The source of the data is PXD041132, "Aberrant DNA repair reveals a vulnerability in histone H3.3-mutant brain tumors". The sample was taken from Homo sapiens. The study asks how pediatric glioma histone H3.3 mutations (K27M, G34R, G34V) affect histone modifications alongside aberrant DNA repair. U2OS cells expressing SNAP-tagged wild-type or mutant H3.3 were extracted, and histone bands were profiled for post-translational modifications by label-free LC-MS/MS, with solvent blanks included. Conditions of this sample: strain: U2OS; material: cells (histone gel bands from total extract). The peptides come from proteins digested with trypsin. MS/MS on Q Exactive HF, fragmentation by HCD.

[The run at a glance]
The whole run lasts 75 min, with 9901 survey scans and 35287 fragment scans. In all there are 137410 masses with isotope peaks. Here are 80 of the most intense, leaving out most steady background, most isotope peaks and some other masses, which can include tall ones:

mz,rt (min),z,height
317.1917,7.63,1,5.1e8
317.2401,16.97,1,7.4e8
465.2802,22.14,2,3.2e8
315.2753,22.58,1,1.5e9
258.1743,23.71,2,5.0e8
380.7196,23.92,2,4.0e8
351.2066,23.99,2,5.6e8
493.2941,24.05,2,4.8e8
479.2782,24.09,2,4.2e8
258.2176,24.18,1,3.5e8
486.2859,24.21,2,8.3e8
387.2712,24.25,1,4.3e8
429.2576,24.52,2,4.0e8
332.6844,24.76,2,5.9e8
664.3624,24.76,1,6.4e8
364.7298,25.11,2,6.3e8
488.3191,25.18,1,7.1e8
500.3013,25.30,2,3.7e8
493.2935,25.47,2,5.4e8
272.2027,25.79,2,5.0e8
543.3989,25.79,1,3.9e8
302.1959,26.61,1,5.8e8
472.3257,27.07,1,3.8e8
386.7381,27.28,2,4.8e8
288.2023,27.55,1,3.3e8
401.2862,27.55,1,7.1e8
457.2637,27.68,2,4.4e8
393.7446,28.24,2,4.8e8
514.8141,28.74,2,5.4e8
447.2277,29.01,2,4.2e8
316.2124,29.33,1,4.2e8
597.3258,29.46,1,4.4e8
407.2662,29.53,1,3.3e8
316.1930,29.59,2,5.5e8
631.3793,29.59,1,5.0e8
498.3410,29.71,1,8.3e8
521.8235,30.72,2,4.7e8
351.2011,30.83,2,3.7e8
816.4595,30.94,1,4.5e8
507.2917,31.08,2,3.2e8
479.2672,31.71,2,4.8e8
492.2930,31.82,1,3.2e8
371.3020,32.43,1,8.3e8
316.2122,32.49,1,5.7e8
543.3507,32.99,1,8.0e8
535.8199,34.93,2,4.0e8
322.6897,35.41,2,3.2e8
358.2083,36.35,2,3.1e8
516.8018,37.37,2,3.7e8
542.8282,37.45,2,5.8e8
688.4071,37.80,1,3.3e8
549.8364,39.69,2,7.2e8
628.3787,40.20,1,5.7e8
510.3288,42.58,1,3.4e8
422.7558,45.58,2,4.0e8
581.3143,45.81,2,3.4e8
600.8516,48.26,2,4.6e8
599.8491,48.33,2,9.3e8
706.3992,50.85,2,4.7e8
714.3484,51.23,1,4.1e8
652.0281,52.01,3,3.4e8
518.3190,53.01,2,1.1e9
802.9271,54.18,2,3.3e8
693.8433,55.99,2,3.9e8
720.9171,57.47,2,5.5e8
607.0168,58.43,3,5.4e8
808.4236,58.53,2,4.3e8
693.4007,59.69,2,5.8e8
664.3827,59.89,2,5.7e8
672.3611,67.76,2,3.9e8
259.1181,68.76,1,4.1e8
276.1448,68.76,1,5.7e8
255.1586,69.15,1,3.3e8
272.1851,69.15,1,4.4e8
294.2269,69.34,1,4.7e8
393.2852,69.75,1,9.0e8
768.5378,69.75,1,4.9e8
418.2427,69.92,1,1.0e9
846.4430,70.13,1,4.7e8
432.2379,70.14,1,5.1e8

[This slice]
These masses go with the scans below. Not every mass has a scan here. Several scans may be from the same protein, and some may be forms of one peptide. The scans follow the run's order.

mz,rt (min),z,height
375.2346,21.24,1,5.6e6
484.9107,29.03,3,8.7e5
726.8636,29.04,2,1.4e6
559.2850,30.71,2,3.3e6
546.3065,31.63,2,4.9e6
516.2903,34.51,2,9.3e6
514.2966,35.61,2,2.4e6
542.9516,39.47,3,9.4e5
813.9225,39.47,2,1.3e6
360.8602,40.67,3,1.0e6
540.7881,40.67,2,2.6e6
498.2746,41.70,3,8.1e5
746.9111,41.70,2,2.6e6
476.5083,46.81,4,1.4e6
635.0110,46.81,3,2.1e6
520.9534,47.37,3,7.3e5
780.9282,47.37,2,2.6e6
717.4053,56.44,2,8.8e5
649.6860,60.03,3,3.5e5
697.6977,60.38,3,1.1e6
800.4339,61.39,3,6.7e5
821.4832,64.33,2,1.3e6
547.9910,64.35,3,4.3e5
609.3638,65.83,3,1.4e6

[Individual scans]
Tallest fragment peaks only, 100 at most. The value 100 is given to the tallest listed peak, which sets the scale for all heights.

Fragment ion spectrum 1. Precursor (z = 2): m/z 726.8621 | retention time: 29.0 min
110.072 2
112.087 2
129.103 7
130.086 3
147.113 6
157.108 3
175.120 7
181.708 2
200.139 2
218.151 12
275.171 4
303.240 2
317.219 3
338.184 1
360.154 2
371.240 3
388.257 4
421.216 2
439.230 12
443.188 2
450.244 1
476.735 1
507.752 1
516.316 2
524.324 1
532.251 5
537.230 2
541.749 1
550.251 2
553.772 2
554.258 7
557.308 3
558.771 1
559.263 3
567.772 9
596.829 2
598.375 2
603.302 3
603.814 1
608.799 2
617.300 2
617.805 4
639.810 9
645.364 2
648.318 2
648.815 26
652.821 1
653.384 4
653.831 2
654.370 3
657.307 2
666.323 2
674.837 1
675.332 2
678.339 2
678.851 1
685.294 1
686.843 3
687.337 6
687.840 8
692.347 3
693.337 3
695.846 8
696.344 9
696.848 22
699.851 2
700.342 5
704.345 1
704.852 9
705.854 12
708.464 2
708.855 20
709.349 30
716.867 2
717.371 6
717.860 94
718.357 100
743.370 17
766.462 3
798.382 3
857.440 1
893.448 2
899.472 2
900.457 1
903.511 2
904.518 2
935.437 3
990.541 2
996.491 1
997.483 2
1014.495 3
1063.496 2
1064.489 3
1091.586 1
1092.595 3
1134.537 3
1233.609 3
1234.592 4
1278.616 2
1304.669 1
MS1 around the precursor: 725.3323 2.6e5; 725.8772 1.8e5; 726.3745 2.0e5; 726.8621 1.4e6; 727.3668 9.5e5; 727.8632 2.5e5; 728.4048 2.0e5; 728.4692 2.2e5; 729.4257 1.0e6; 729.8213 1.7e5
Possible sequences: {"LTRGEADRDTYR": "confident"}
Marked peaks: imm. R-17 at 112.087, y1-18 at 157.108, y1 at 175.120, y2 at 338.184, b3 at 371.240, y3-18 at 421.216, y3 at 439.230, b8^2+ at 450.244, b9^2+ at 507.752, y4-17 at 537.230, y9^2+ at 541.749, y4 at 554.258, b5 at 557.308, b11^2+ at 639.810, y5-18 at 692.347, y5-17 at 693.337, parent-18^2+ at 717.860, parent-17^2+ at 718.357, b7 at 743.370, b8 at 899.472, b9-18 at 996.491, b9-17 at 997.483, b9 at 1014.495, y9-18 at 1064.489, b11 at 1278.616
Another precursor seems to contribute: GSNTTSHLHQAVAK, 2+, precursor 725.87. Ions: y1 at 147.113, y2 at 218.151, y3 at 317.219, b4 at 360.154, y4 at 388.257, y5 at 516.316, b7 at 685.294, y7 at 766.462, b8 at 798.382, b9 at 935.437, b10 at 1063.496, b11 at 1134.537, b12 at 1233.609

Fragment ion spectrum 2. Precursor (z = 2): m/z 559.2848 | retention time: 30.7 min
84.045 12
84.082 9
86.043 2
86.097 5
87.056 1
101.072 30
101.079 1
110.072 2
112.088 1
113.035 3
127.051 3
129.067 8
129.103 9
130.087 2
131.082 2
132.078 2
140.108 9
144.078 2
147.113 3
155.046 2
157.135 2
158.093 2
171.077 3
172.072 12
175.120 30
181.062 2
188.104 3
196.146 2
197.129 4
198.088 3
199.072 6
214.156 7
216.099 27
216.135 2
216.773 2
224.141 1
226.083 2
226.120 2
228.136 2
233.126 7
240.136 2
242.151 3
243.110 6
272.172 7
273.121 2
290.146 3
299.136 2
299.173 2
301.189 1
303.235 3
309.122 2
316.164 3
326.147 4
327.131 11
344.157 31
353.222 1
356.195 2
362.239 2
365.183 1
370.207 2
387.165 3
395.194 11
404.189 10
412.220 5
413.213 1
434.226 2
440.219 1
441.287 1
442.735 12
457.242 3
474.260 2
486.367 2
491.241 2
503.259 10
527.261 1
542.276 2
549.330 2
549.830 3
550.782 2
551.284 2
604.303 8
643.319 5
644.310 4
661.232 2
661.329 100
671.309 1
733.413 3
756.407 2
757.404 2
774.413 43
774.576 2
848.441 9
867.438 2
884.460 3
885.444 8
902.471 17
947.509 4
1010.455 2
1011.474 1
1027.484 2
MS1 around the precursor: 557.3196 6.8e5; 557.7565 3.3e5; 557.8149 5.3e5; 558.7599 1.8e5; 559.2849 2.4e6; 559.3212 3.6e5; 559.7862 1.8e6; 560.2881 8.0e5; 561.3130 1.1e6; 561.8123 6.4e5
Possible sequences: {"TNQIGTVNDR": "confident"}
Marked peaks: imm. Q-17 at 84.045, imm. L/I at 86.097, imm. N at 87.056, imm. Q at 101.072, imm. R-17 at 112.088, y1-17 at 158.093, y1 at 175.120, a2 at 188.104, b2-18 at 198.088, b2-17 at 199.072, internal QI-28 at 214.156, b2 at 216.099, internal QI at 242.151, internal NQ at 243.110, y2-17 at 273.121, y2 at 290.146, internal QIG at 299.173, a3 at 316.164, b3-18 at 326.147, b3-17 at 327.131, b3 at 344.157, internal NQI at 356.195, y3-17 at 387.165, y3 at 404.189, internal NQIG at 413.213, b4-17 at 440.219, y8-18^2+ at 442.735, b4 at 457.242, y4 at 503.259, y5 at 604.303, y6-18 at 643.319, y6 at 661.329, y7-18 at 756.407, y7 at 774.413, y8-18 at 884.460, y8-17 at 885.444, y8 at 902.471

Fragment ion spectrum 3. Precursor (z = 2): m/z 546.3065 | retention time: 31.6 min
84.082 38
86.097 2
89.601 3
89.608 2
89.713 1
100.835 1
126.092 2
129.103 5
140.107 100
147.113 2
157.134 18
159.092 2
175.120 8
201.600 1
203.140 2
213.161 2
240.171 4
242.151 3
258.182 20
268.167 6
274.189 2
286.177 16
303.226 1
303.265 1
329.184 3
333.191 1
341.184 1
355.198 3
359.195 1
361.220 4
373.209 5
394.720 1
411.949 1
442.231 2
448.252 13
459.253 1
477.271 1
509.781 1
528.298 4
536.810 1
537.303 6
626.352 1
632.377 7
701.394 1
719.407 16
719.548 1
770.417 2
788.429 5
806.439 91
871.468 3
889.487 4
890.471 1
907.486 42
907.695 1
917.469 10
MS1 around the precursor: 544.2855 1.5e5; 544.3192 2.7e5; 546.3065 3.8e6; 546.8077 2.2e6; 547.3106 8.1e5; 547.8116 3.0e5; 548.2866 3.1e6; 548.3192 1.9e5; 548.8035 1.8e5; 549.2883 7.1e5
Possible sequences: {"K[Propionyl]TSSK[Propionyl]SSVR": "fairly confident"}
Marked peaks: a1 at 157.134, y1 at 175.120, a2 at 258.182, b2-18 at 268.167, y2 at 274.189, b2 at 286.177, internal SSK[Propionyl]-18 at 341.184, b3-18 at 355.198, internal SSK[Propionyl] at 359.195, y3 at 361.220, b3 at 373.209, y7-18^2+ at 394.720, b4-18 at 442.231, y4 at 448.252, b8^2+ at 459.253, parent-18^2+ at 537.303, b5-18 at 626.352, y5 at 632.377, y6-18 at 701.394, y6 at 719.407, y7-18 at 788.429, y7 at 806.439, y8 at 907.486

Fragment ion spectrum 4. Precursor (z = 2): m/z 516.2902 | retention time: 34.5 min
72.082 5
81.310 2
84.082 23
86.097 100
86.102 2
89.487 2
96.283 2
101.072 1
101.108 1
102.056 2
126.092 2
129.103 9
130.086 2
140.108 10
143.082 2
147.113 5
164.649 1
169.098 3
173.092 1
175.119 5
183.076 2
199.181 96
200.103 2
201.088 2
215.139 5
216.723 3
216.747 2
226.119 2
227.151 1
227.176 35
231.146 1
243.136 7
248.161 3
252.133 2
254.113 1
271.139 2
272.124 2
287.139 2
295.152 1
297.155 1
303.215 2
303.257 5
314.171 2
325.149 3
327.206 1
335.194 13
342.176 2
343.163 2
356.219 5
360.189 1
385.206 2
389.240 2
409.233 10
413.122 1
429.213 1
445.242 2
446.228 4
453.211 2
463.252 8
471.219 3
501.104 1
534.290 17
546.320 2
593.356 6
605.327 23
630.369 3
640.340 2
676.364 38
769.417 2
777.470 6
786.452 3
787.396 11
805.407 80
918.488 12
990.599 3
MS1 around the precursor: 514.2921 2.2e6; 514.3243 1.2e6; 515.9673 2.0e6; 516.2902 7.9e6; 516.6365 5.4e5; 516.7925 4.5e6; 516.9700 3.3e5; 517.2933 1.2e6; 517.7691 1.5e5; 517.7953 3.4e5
Possible sequences: {"LLEAAAQSTK": "confident"}
Marked peaks: imm. K-17 at 84.082, imm. L/I at 86.097, imm. Q at 101.072, imm. K at 101.108, imm. E at 102.056, y1-18 at 129.103, y1-17 at 130.086, internal AA at 143.082, y1 at 147.113, internal EA-28 at 173.092, internal EA-18 at 183.076, a2 at 199.181, internal AQ at 200.103, internal EA at 201.088, internal LE-28 at 215.139, b2 at 227.176, internal LE at 243.136, y2 at 248.161, internal EAA-18 at 254.113, internal AAQ at 271.139, internal EAA at 272.124, internal LEA at 314.171, y3 at 335.194, internal AAAQ at 342.176, internal EAAA at 343.163, b3 at 356.219, internal LEAA at 385.206, y4-18 at 445.242, y4-17 at 446.228, y4 at 463.252, y5 at 534.290, y6 at 605.327, y7 at 676.364, y8-18 at 787.396, y8 at 805.407, y9 at 918.488

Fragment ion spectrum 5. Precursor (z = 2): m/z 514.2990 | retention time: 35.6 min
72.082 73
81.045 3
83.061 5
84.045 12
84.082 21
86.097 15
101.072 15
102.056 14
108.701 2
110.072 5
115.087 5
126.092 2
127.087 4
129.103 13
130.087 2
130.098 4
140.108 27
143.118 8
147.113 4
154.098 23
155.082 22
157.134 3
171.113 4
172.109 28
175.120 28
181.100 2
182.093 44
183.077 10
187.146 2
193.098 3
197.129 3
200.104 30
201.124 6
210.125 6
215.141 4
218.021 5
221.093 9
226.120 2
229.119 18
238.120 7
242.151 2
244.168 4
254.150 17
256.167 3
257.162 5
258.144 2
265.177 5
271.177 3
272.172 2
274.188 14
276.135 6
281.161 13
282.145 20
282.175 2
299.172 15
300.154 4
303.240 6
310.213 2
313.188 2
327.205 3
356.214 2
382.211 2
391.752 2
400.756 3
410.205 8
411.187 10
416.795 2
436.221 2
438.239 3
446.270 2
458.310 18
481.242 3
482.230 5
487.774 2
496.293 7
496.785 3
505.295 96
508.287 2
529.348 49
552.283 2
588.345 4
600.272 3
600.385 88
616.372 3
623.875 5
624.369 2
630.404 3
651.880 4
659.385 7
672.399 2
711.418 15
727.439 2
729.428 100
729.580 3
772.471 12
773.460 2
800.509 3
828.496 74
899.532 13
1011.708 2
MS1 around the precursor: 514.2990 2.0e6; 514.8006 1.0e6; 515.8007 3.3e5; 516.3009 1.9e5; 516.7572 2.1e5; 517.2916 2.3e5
Possible sequences: {"QAVEAAK[Propionyl]VR": "fairly confident"}
Marked peaks: imm. V at 72.082, imm. E-18 at 84.045, a1 at 101.072, imm. E at 102.056, internal AV-28 at 143.118, internal AV at 171.113, a2 at 172.109, y1 at 175.120, b2-18 at 182.093, b2-17 at 183.077, b2 at 200.104, internal VE-28 at 201.124, internal VE at 229.119, internal AK[Propionyl] at 256.167, y2-17 at 257.162, y4^2+ at 265.177, a3 at 271.177, y2 at 274.188, b3-18 at 281.161, b3-17 at 282.145, b3 at 299.172, internal AVE at 300.154, internal AAK[Propionyl] at 327.205, y6-18^2+ at 356.214, b4-18 at 410.205, b4-17 at 411.187, y3 at 458.310, b5-18 at 481.242, b5-17 at 482.230, parent-18^2+ at 505.295, y4 at 529.348, b6-18 at 552.283, y5 at 600.385, y6-18 at 711.418, y6 at 729.428, y7 at 828.496, y8 at 899.532

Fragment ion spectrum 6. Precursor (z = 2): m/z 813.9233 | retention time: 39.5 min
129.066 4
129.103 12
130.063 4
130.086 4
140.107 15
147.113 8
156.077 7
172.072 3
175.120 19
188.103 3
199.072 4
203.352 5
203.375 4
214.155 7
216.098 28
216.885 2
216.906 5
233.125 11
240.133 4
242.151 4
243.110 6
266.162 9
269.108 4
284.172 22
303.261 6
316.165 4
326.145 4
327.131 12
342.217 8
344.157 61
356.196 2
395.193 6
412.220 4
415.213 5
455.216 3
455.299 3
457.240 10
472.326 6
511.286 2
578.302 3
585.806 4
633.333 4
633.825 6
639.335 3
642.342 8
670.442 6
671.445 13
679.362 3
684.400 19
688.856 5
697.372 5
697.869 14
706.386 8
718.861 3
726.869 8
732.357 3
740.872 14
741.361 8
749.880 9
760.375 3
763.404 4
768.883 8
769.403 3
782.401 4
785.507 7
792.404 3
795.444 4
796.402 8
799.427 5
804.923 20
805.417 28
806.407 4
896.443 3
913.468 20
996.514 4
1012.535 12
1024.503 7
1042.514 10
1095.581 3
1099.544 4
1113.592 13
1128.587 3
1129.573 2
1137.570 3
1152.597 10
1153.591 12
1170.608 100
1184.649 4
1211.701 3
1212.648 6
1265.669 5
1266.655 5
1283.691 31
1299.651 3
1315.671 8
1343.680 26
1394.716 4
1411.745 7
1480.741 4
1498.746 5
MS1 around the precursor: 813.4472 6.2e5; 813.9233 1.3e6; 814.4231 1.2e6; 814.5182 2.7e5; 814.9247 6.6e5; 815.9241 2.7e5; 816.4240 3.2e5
Against scan 2, this peptide measures about 509.28 Da heavier. The peaks in common include that scan's b2, b3 and b4. Shifted by that mass: that scan's y1 to 684.400 (y5 here), y2 to 799.427 (y6 here), y3 to 913.468 (y7 here), y4 to 1012.535 (y8 here), y5 to 1113.592 (y9 here).
Possible sequences: {"TNQIGTVNDRLMHK": "confident"}
Marked peaks: y1-18 at 129.103, y1-17 at 130.086, y1 at 147.113, a2 at 188.103, b2-17 at 199.072, internal QI-28 at 214.155, b2 at 216.098, internal QI at 242.151, internal NQ at 243.110, y2-18 at 266.162, internal MH at 269.108, y2 at 284.172, a3 at 316.165, b3-18 at 326.145, b3-17 at 327.131, b3 at 344.157, internal NQI at 356.196, y3 at 415.213, b4 at 457.240, y10^2+ at 585.806, y11^2+ at 642.342, y5 at 684.400, y12-18^2+ at 697.372, y12-17^2+ at 697.869, y12^2+ at 706.386, b13-17^2+ at 732.357, b13^2+ at 740.872, y13^2+ at 763.404, y6-17 at 782.401, y6 at 799.427, parent-18^2+ at 804.923, parent-17^2+ at 805.417, y7-17 at 896.443, y7 at 913.468, y8 at 1012.535, y9-18 at 1095.581, b10 at 1099.544, y9 at 1113.592, y10-18 at 1152.597, y10-17 at 1153.591, y10 at 1170.608, a11 at 1184.649, b11 at 1212.648, y11-18 at 1265.669, y11-17 at 1266.655, y11 at 1283.691, b12 at 1343.680, y12-17 at 1394.716, y12 at 1411.745, b13 at 1480.741

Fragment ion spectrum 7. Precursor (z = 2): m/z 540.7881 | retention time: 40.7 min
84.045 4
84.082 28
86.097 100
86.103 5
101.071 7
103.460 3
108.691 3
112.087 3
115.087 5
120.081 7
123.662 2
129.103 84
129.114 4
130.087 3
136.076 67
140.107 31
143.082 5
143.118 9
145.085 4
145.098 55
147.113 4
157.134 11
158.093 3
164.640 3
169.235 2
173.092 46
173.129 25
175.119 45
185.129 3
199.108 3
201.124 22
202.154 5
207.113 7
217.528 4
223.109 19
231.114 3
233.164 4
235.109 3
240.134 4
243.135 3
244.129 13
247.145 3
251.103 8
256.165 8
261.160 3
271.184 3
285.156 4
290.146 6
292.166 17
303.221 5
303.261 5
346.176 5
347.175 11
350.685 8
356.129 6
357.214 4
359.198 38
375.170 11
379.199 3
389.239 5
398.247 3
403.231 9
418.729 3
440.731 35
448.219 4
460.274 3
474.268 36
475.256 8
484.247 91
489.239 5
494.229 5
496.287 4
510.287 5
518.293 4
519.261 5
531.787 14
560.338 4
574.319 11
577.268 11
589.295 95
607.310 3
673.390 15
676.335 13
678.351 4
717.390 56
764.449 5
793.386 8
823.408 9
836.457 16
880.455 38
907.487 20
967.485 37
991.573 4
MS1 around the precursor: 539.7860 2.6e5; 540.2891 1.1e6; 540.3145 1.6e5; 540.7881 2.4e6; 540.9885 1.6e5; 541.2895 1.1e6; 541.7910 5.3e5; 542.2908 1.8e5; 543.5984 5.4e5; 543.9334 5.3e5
Possible sequences: {"ISYKDALDR": "confident"}
Marked peaks: imm. K-17 at 84.082, imm. L/I at 86.097, imm. R-17 at 112.087, imm. R at 129.114, imm. Y at 136.076, internal AL-28 at 157.134, y1-17 at 158.093, a2 at 173.129, y1 at 175.119, internal AL at 185.129, b2 at 201.124, internal SY-28 at 223.109, internal KD at 244.129, internal SY at 251.103, y2 at 290.146, internal YK at 292.166, b3-18 at 346.176, y6-17^2+ at 350.685, y6^2+ at 359.198, internal SYK at 379.199, y3 at 403.231, y7^2+ at 440.731, y4 at 474.268, b4-17 at 475.256, y8^2+ at 484.247, internal SYKD at 494.229, parent-18^2+ at 531.787, y5 at 589.295, b5 at 607.310, b6 at 678.351, y6 at 717.390, y7 at 880.455, y8 at 967.485

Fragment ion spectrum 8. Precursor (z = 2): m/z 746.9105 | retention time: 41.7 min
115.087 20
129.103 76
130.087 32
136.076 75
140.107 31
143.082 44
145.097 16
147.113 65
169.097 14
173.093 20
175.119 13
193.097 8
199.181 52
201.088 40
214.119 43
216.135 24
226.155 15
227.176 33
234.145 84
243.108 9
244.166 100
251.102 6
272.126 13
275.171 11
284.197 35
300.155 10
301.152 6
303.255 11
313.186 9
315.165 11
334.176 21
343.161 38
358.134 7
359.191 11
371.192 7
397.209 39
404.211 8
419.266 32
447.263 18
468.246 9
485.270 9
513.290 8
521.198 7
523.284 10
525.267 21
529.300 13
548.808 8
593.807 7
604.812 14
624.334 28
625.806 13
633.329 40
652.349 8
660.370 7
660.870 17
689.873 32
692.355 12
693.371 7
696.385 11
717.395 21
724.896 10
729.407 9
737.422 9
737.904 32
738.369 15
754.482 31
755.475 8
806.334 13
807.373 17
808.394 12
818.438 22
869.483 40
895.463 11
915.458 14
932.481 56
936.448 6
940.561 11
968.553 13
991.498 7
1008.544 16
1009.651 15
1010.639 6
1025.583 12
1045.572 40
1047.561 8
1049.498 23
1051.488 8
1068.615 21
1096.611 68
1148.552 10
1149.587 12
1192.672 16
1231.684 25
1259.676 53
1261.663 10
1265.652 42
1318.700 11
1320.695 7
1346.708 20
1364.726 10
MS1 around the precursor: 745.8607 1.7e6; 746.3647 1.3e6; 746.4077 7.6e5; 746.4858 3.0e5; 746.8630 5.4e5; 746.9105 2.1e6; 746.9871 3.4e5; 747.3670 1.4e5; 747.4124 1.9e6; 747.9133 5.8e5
Possible sequences: {"TAQK[Propionyl]LRDVGAYSK": "fairly confident"}
Marked peaks: y1-18 at 129.103, y1-17 at 130.087, imm. Y at 136.076, a2 at 145.097, y1 at 147.113, b2 at 173.093, y2-18 at 216.135, y2 at 234.145, internal DVG at 272.126, b3 at 301.152, internal DVGA at 343.161, y3 at 397.209, y4 at 468.246, b4 at 485.270, b9^2+ at 513.290, y5 at 525.267, b10^2+ at 548.808, y6 at 624.334, y11-17^2+ at 652.349, y11^2+ at 660.870, y12^2+ at 696.385, parent-18^2+ at 737.904, b7 at 869.483, y8 at 895.463, a8 at 940.561, b8 at 968.553, y9 at 1008.544, b9 at 1025.583, a10 at 1068.615, b10 at 1096.611, y10 at 1192.672, a11 at 1231.684, b11 at 1259.676, b12 at 1346.708

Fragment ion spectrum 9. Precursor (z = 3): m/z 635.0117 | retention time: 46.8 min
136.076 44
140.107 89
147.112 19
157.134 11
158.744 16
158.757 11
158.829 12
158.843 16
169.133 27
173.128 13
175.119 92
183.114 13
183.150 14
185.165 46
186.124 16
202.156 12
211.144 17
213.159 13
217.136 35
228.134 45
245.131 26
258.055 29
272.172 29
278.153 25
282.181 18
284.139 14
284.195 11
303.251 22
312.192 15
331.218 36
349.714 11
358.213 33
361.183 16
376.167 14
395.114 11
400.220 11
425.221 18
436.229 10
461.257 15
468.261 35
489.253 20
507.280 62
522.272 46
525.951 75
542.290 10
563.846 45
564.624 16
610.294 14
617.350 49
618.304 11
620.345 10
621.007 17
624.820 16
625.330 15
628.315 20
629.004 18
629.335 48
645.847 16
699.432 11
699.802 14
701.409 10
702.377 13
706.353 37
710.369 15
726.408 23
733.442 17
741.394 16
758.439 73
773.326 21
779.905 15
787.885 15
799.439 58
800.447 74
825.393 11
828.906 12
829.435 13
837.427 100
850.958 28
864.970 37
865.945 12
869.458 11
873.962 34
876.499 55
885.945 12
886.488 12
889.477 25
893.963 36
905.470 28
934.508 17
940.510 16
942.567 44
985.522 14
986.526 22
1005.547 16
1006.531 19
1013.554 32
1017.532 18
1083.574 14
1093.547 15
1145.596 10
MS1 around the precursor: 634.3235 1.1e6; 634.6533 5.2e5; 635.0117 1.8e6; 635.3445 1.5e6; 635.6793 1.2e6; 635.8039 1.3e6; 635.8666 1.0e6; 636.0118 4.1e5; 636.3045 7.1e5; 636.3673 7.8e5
Possible sequences: {"VIDRELYQQLQRGER": "confident"}
Marked peaks: imm. Y at 136.076, y1 at 175.119, a2 at 185.165, b2 at 213.159, y3 at 361.183, b7-18^2+ at 436.229, y12^3+ at 525.951, y5-17 at 628.315, parent-18^3+ at 629.004, parent-17^3+ at 629.335, y10^2+ at 645.847, y11^2+ at 710.369, b6 at 726.408, y6-17 at 741.394, y6 at 758.439, y12-17^2+ at 779.905, b13^2+ at 800.447, y13-17^2+ at 837.427, b14^2+ at 864.970, y7-17 at 869.458, y7 at 886.488, b7 at 889.477, y14-17^2+ at 893.963, b8 at 1017.532, b9 at 1145.596

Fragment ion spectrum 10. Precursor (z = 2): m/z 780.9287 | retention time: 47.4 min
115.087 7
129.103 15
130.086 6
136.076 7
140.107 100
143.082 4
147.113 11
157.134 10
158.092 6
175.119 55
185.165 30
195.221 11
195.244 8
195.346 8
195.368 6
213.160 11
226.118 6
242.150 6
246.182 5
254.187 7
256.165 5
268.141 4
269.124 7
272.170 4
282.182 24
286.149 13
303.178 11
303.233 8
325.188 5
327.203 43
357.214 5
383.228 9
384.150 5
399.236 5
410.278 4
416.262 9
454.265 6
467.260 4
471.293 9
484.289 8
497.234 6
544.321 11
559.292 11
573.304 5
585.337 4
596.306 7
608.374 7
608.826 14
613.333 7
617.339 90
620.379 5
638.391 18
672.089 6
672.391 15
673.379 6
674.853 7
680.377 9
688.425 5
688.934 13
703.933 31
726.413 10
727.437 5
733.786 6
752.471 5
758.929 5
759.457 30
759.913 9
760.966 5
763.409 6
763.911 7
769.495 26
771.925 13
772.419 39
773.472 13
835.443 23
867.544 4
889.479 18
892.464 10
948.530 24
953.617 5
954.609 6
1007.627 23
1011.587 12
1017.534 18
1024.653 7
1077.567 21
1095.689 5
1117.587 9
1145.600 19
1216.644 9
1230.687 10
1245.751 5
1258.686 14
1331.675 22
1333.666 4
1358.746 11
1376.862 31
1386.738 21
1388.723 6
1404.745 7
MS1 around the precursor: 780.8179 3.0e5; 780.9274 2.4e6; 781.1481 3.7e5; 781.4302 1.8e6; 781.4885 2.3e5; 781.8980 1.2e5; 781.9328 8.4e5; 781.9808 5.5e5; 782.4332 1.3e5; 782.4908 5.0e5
Relative to scan 9, the neutral mass is about 342.17 Da lighter. The peaks in common include that scan's b2, b6, b7, b8, b9 and y1. Moved by the same mass: that scan's y6 to 416.262 (y3 here), y7 to 544.321 (y4 here).
Possible sequences: {"VIDRELYQQLQR": "confident"}
Marked peaks: imm. Y at 136.076, y1-17 at 158.092, y1 at 175.119, a2 at 185.165, b2 at 213.160, internal QL at 242.150, y2-17 at 286.149, y2 at 303.178, y3-17 at 399.236, y3 at 416.262, b4-17 at 467.260, b4 at 484.289, y4 at 544.321, b9^2+ at 573.304, a5 at 585.337, b5-17 at 596.306, y9-17^2+ at 608.826, b5 at 613.333, y9^2+ at 617.339, y10^2+ at 674.853, b6 at 726.413, parent-18^2+ at 771.925, parent-17^2+ at 772.419, y6 at 835.443, b7 at 889.479, y7 at 948.530, b8 at 1017.534, y8 at 1077.567, b9 at 1145.600, y9-17 at 1216.644, a10 at 1230.687, b10 at 1258.686, y10-17 at 1331.675, a11 at 1358.746, b11 at 1386.738

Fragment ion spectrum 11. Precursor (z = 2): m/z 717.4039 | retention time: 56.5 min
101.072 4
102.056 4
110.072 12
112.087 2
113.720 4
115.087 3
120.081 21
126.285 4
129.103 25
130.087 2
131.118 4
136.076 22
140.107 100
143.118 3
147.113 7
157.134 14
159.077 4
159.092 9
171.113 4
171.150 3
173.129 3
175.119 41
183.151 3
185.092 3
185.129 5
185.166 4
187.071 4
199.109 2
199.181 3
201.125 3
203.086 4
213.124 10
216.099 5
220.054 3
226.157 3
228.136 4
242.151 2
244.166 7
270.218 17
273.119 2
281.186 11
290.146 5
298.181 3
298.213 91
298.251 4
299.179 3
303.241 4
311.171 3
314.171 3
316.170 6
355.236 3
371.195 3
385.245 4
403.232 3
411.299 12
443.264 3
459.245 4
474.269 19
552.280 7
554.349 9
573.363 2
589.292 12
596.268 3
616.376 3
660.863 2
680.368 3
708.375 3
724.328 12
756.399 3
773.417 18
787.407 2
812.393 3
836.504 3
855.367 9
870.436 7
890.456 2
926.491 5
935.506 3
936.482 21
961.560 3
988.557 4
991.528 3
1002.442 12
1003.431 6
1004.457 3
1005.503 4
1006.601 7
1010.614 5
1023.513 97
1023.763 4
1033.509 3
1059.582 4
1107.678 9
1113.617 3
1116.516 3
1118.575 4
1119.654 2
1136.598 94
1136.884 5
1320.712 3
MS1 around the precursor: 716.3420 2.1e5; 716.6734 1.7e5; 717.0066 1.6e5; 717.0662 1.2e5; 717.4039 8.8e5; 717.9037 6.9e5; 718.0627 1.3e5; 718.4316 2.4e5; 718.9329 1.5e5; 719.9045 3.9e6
Against scan 7, this peptide measures about 353.23 Da heavier. Recurring here: that scan's y1, y2, y3, y4 and y5. Moved by the same mass, divided by the ion's charge: scan 7's y8 to 1320.712 (y10 here), y8^2+ to 660.863 (y10^2+ here).
Possible sequences: {"LK[Propionyl]ISYK[Propionyl]DALDR": "fairly confident"}
Marked peaks: imm. R-17 at 112.087, imm. Y at 136.076, internal AL-28 at 157.134, internal DA-28 at 159.077, internal IS-28 at 173.129, y1 at 175.119, internal AL at 185.129, internal DA at 187.071, internal IS at 201.125, a2 at 270.218, y2-17 at 273.119, b2-17 at 281.186, y2 at 290.146, b2 at 298.213, internal K[Propionyl]DA at 371.195, internal K[Propionyl]IS at 385.245, y3 at 403.232, b3 at 411.299, y4 at 474.269, y5 at 589.292, y10^2+ at 660.863, y6 at 773.417, y7 at 936.482, y8-18 at 1005.503, y8 at 1023.513, y9 at 1136.598, y10 at 1320.712

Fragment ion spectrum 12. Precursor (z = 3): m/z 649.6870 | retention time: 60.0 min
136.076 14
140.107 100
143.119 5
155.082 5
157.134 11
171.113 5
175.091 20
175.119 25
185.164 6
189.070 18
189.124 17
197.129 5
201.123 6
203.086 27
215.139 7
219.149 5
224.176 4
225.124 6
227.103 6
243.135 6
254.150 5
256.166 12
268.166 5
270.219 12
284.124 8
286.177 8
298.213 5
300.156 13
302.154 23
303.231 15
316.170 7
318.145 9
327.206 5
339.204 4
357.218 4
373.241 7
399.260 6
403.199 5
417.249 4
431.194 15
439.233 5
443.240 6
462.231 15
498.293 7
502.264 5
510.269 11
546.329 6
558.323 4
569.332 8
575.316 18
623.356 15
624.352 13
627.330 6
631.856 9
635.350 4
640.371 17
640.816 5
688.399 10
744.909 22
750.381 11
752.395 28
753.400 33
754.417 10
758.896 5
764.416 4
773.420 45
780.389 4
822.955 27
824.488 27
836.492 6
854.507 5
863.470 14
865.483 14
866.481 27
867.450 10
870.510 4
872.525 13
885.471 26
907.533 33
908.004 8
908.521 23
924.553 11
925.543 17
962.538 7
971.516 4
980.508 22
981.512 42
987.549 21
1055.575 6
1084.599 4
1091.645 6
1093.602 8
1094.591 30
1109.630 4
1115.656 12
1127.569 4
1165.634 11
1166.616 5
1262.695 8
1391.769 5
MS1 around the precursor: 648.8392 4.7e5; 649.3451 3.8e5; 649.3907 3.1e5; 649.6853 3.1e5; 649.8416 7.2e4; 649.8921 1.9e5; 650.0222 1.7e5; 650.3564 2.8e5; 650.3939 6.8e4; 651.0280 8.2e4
Possible sequences: {"MGIVGPEFKDK[Propionyl]LLSAER as its M+1 isotope": "fairly confident"}
Marked peaks: y1 at 175.119, b2 at 189.070, internal VGP at 254.150, internal GPE at 284.124, b3 at 302.154, internal GIVG at 327.206, internal GPEF at 431.194, y4 at 462.231, internal PEFK at 502.264, y9^2+ at 558.323, y5 at 575.316, y10-17^2+ at 623.356, y10^2+ at 631.856, y6 at 688.399, y12^2+ at 744.909, y13-18^2+ at 764.416, y13^2+ at 773.420, y14^2+ at 822.955, y7-18 at 854.507, y7 at 872.525, y16^2+ at 908.004, y8 at 987.549, y9 at 1115.656, y10 at 1262.695, y11 at 1391.769

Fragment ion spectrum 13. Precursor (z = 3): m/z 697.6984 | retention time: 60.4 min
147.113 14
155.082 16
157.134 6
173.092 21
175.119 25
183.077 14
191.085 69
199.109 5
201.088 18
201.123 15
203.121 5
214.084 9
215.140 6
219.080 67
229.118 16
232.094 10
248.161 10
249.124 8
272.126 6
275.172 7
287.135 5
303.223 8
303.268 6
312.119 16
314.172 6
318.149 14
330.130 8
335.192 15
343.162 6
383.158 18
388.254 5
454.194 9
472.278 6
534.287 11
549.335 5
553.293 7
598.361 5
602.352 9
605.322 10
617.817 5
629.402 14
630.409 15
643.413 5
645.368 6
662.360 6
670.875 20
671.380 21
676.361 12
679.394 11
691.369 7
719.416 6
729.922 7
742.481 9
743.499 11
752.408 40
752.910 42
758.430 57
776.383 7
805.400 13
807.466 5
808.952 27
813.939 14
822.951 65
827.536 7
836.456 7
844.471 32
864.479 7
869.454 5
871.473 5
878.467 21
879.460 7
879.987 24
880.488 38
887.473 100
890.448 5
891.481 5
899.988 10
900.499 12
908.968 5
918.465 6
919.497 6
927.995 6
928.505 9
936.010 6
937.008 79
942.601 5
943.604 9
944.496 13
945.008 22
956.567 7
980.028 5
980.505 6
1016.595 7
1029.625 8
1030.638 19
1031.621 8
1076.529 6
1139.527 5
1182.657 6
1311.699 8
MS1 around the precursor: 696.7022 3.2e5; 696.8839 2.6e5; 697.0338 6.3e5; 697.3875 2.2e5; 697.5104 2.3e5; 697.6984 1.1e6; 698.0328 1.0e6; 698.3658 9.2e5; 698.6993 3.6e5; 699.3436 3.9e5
Compared with scan 4, the neutral mass is about 1059.51 Da heavier. Shared peaks include that scan's y1, y2, y3, y5, y6, y7 and y8.
Possible sequences: {"SMVEEGTGLRLLEAAAQSTK": "confident"}
Marked peaks: y1 at 147.113, internal EA-28 at 173.092, internal EA-18 at 183.077, a2 at 191.085, internal EA at 201.088, internal VE-28 at 201.123, b2 at 219.080, internal VE at 229.118, y2 at 248.161, internal EAA at 272.126, internal AQS at 287.135, internal LEA at 314.172, b3 at 318.149, y3 at 335.192, internal EAAA at 343.162, y5 at 534.287, y6 at 605.322, y13-17^2+ at 670.875, y13-17^2+ isotope at 671.380, y7 at 676.361, y13^2+ at 679.394, y14^2+ at 729.922, y15^2+ at 758.430, y8 at 805.400, y16-18^2+ at 813.939, y16^2+ at 822.951, y17-18^2+ at 878.467, y17^2+ at 887.473, y18-18^2+ at 927.995, y18-17^2+ at 928.505, y18^2+ at 937.008

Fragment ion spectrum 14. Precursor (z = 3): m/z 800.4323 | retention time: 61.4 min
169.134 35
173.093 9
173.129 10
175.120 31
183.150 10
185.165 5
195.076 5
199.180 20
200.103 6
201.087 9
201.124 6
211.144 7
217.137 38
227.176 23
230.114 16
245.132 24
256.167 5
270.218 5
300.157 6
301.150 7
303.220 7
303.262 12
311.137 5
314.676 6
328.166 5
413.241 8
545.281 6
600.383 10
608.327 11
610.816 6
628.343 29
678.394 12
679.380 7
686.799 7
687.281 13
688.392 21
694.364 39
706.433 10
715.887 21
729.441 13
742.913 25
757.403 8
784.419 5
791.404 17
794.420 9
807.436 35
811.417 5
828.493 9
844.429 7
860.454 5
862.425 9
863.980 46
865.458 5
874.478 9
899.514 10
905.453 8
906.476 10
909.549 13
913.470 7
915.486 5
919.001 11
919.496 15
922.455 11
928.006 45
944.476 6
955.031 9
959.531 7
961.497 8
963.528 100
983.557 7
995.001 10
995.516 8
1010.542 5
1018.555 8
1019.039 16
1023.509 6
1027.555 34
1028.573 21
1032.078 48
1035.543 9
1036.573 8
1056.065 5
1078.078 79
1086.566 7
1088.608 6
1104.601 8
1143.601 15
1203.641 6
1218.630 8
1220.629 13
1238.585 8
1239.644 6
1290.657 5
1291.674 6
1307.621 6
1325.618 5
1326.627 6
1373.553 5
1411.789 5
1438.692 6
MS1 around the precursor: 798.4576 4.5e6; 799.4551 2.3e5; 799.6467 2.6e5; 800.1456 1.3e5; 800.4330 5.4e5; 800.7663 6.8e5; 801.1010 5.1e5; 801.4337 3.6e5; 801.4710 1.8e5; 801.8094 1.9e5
Against scan 5, the neutral mass is about 1371.69 Da heavier. The peaks in common include that scan's y1, y5 and y7.
Possible sequences: {"LMTQAQLEEATRQAVEAAK[Propionyl]VR": "tentative"}
Marked peaks: internal AT at 173.093, y1 at 175.120, internal QA at 200.103, internal EA at 201.087, a2 at 217.137, internal TQ at 230.114, b2 at 245.132, internal AK[Propionyl] at 256.167, internal AVE at 300.157, internal TQA at 301.150, b3-18 at 328.166, b5 at 545.281, y5 at 600.383, y12^2+ at 678.394, y13^2+ at 742.913, parent-18^3+ at 794.420, y14^2+ at 807.436, y7 at 828.493, y15^2+ at 863.980, y16-18^2+ at 919.001, y16-17^2+ at 919.496, y16^2+ at 928.006, y17^2+ at 963.528, y18-18^2+ at 1018.555, y18-17^2+ at 1019.039, y18^2+ at 1027.555, y19^2+ at 1078.078, y20^2+ at 1143.601

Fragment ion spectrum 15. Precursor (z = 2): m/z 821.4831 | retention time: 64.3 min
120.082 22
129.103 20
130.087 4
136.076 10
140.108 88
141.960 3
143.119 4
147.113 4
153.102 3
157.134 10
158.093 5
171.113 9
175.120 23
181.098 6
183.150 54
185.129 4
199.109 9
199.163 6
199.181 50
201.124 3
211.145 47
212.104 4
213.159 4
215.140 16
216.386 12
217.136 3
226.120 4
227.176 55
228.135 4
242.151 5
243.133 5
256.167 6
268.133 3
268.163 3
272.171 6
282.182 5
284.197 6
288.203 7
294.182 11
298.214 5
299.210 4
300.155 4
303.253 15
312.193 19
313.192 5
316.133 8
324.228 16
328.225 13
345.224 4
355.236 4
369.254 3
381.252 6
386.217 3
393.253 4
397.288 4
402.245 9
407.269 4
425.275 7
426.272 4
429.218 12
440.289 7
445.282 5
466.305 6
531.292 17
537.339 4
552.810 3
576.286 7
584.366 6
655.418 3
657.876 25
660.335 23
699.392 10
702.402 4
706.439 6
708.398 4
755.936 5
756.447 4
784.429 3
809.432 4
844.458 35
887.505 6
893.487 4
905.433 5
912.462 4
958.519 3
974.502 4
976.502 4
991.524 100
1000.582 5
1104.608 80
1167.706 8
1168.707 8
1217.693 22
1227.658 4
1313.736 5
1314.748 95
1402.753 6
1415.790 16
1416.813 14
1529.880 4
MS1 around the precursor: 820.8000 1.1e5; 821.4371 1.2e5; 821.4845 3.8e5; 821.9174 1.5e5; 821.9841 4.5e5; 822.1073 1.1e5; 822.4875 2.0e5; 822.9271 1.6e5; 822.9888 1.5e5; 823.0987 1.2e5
Possible sequences: {"ILTPIIFK[Propionyl]EENLR": "fairly confident"}
Marked peaks: imm. F at 120.082, y1-17 at 158.093, internal TP-28 at 171.113, y1 at 175.120, internal TP-18 at 181.098, internal PI-28 at 183.150, internal TP at 199.109, a2 at 199.181, internal PI at 211.145, internal LT at 215.140, b2 at 227.176, internal NL at 228.135, y2 at 288.203, internal LTP-18 at 294.182, internal LTP at 312.193, internal PII at 324.228, b3 at 328.225, y3 at 402.245, b4-18 at 407.269, b4 at 425.275, internal IFK[Propionyl] at 445.282, y4 at 531.292, y8^2+ at 552.810, internal PIIFK[Propionyl] at 655.418, y10^2+ at 657.876, y5 at 660.335, y11-18^2+ at 699.392, y11^2+ at 708.398, y12-18^2+ at 755.936, y6 at 844.458, y7-17 at 974.502, y7 at 991.524, y8 at 1104.608, y9 at 1217.693, y10 at 1314.748, y11 at 1415.790

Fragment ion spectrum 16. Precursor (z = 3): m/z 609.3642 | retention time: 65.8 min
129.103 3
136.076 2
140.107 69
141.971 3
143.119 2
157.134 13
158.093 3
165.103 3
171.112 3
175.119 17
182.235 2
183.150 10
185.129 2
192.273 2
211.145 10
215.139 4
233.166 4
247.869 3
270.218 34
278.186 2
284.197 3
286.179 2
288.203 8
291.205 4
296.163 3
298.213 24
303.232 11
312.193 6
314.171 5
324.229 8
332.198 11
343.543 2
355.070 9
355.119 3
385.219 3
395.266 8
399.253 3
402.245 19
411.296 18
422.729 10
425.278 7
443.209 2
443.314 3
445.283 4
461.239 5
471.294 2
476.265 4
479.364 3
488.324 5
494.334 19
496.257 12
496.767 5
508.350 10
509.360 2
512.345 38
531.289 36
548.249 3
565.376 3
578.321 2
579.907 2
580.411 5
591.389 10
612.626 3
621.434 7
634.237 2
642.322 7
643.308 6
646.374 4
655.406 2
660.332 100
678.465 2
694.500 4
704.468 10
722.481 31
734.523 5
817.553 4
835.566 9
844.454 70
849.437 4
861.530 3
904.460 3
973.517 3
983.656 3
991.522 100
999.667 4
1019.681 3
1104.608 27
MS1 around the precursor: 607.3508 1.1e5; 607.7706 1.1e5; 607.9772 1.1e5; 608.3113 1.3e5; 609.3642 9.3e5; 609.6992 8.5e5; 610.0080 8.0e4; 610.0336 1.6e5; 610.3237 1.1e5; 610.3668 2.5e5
Relative to scan 15, the neutral mass is about 184.12 Da heavier. Shared peaks include scan 15's y1, y2, y3, y4, y5, y6, y7 and y8. Moved by the same mass: that scan's b2 to 411.296 (b3 here), b3 to 512.345 (b4 here).
Possible sequences: {"K[Propionyl]ILTPIIFK[Propionyl]EENLR": "tentative", "[Propionyl]-KILTPIIFK[Propionyl]EENLR": "doubtful"}
These differ only in where the modification sits.
Marked peaks under the best match: a1 at 157.134, y1-17 at 158.093, y1 at 175.119, internal PI-28 at 183.150, internal PI at 211.145, internal LT at 215.139, a2 at 270.218, internal K[Propionyl]E-28 at 286.179, y2 at 288.203, internal K[Propionyl]E-18 at 296.163, b2 at 298.213, internal LTP at 312.193, internal K[Propionyl]E at 314.171, internal PII at 324.229, internal FK[Propionyl] at 332.198, y3-17 at 385.219, y3 at 402.245, b3 at 411.296, y6^2+ at 422.729, internal ILTP at 425.278, internal IFK[Propionyl] at 445.283, internal FK[Propionyl]E at 461.239, internal PIIF at 471.294, b4-18 at 494.334, b4 at 512.345, y4 at 531.289, b5-18 at 591.389, y5-18 at 642.322, y5-17 at 643.308, y5 at 660.332, b6-18 at 704.468, b6 at 722.481, b7-18 at 817.553, b7 at 835.566, y6 at 844.454, y7-18 at 973.517, y7 at 991.522, y8 at 1104.608

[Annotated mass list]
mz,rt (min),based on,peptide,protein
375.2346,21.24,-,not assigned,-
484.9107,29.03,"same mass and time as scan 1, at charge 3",LTRGEADRDTYR,RPS10
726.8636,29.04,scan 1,LTRGEADRDTYR,RPS10
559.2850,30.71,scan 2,TNQIGTVNDR,IST1
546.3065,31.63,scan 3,K[Propionyl]TSSK[Propionyl]SSVR,PLEC
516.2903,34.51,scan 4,LLEAAAQSTK,PLEC
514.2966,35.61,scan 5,QAVEAAK[Propionyl]VR,MRPS22
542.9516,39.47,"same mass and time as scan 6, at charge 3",TNQIGTVNDRLMHK,IST1
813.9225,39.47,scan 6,TNQIGTVNDRLMHK,IST1
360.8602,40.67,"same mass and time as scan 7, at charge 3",ISYKDALDR,PLEC
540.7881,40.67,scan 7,ISYKDALDR,PLEC
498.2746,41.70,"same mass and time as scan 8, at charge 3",TAQK[Propionyl]LRDVGAYSK,PLEC
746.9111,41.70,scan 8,TAQK[Propionyl]LRDVGAYSK,PLEC
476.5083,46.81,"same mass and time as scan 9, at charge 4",VIDRELYQQLQRGER,PLEC
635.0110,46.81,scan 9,VIDRELYQQLQRGER,PLEC
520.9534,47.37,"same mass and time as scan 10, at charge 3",VIDRELYQQLQR,PLEC
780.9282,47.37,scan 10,VIDRELYQQLQR,PLEC
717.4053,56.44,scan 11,LK[Propionyl]ISYK[Propionyl]DALDR,PLEC
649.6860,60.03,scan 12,MGIVGPEFKDK[Propionyl]LLSAER as its M+1 isotope,PLEC
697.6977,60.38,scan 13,SMVEEGTGLRLLEAAAQSTK,PLEC
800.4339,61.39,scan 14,LMTQAQLEEATRQAVEAAK[Propionyl]VR (uncertain),"MRPS22, if the peptide is right"
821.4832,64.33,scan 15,ILTPIIFK[Propionyl]EENLR,MRPS22
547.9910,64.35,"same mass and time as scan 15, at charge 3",ILTPIIFK[Propionyl]EENLR,MRPS22
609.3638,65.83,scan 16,K[Propionyl]ILTPIIFK[Propionyl]EENLR (site uncertain),MRPS22

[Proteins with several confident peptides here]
- Scans 2 and 6: 2 peptides of IST1 homolog (IST1, P53990). These scans cover residues 138-151 of its 364 residues.
- Scans 3, 4, 7, 8, 9, 10, 11, 12 and 13: 9 peptides of Plectin (PLEC, Q15149). These scans cover residues 3128-3142, 4130-4146, 4266-4274, 4558-4570 and 4579-4609 of its 4684 residues.
- Scans 5, 15 and 16: 3 peptides of Small ribosomal subunit protein mS22 (MRPS22, P82650). These scans cover residues 117-125 and 203-216 of its 360 residues. Scan 14 may belong here too.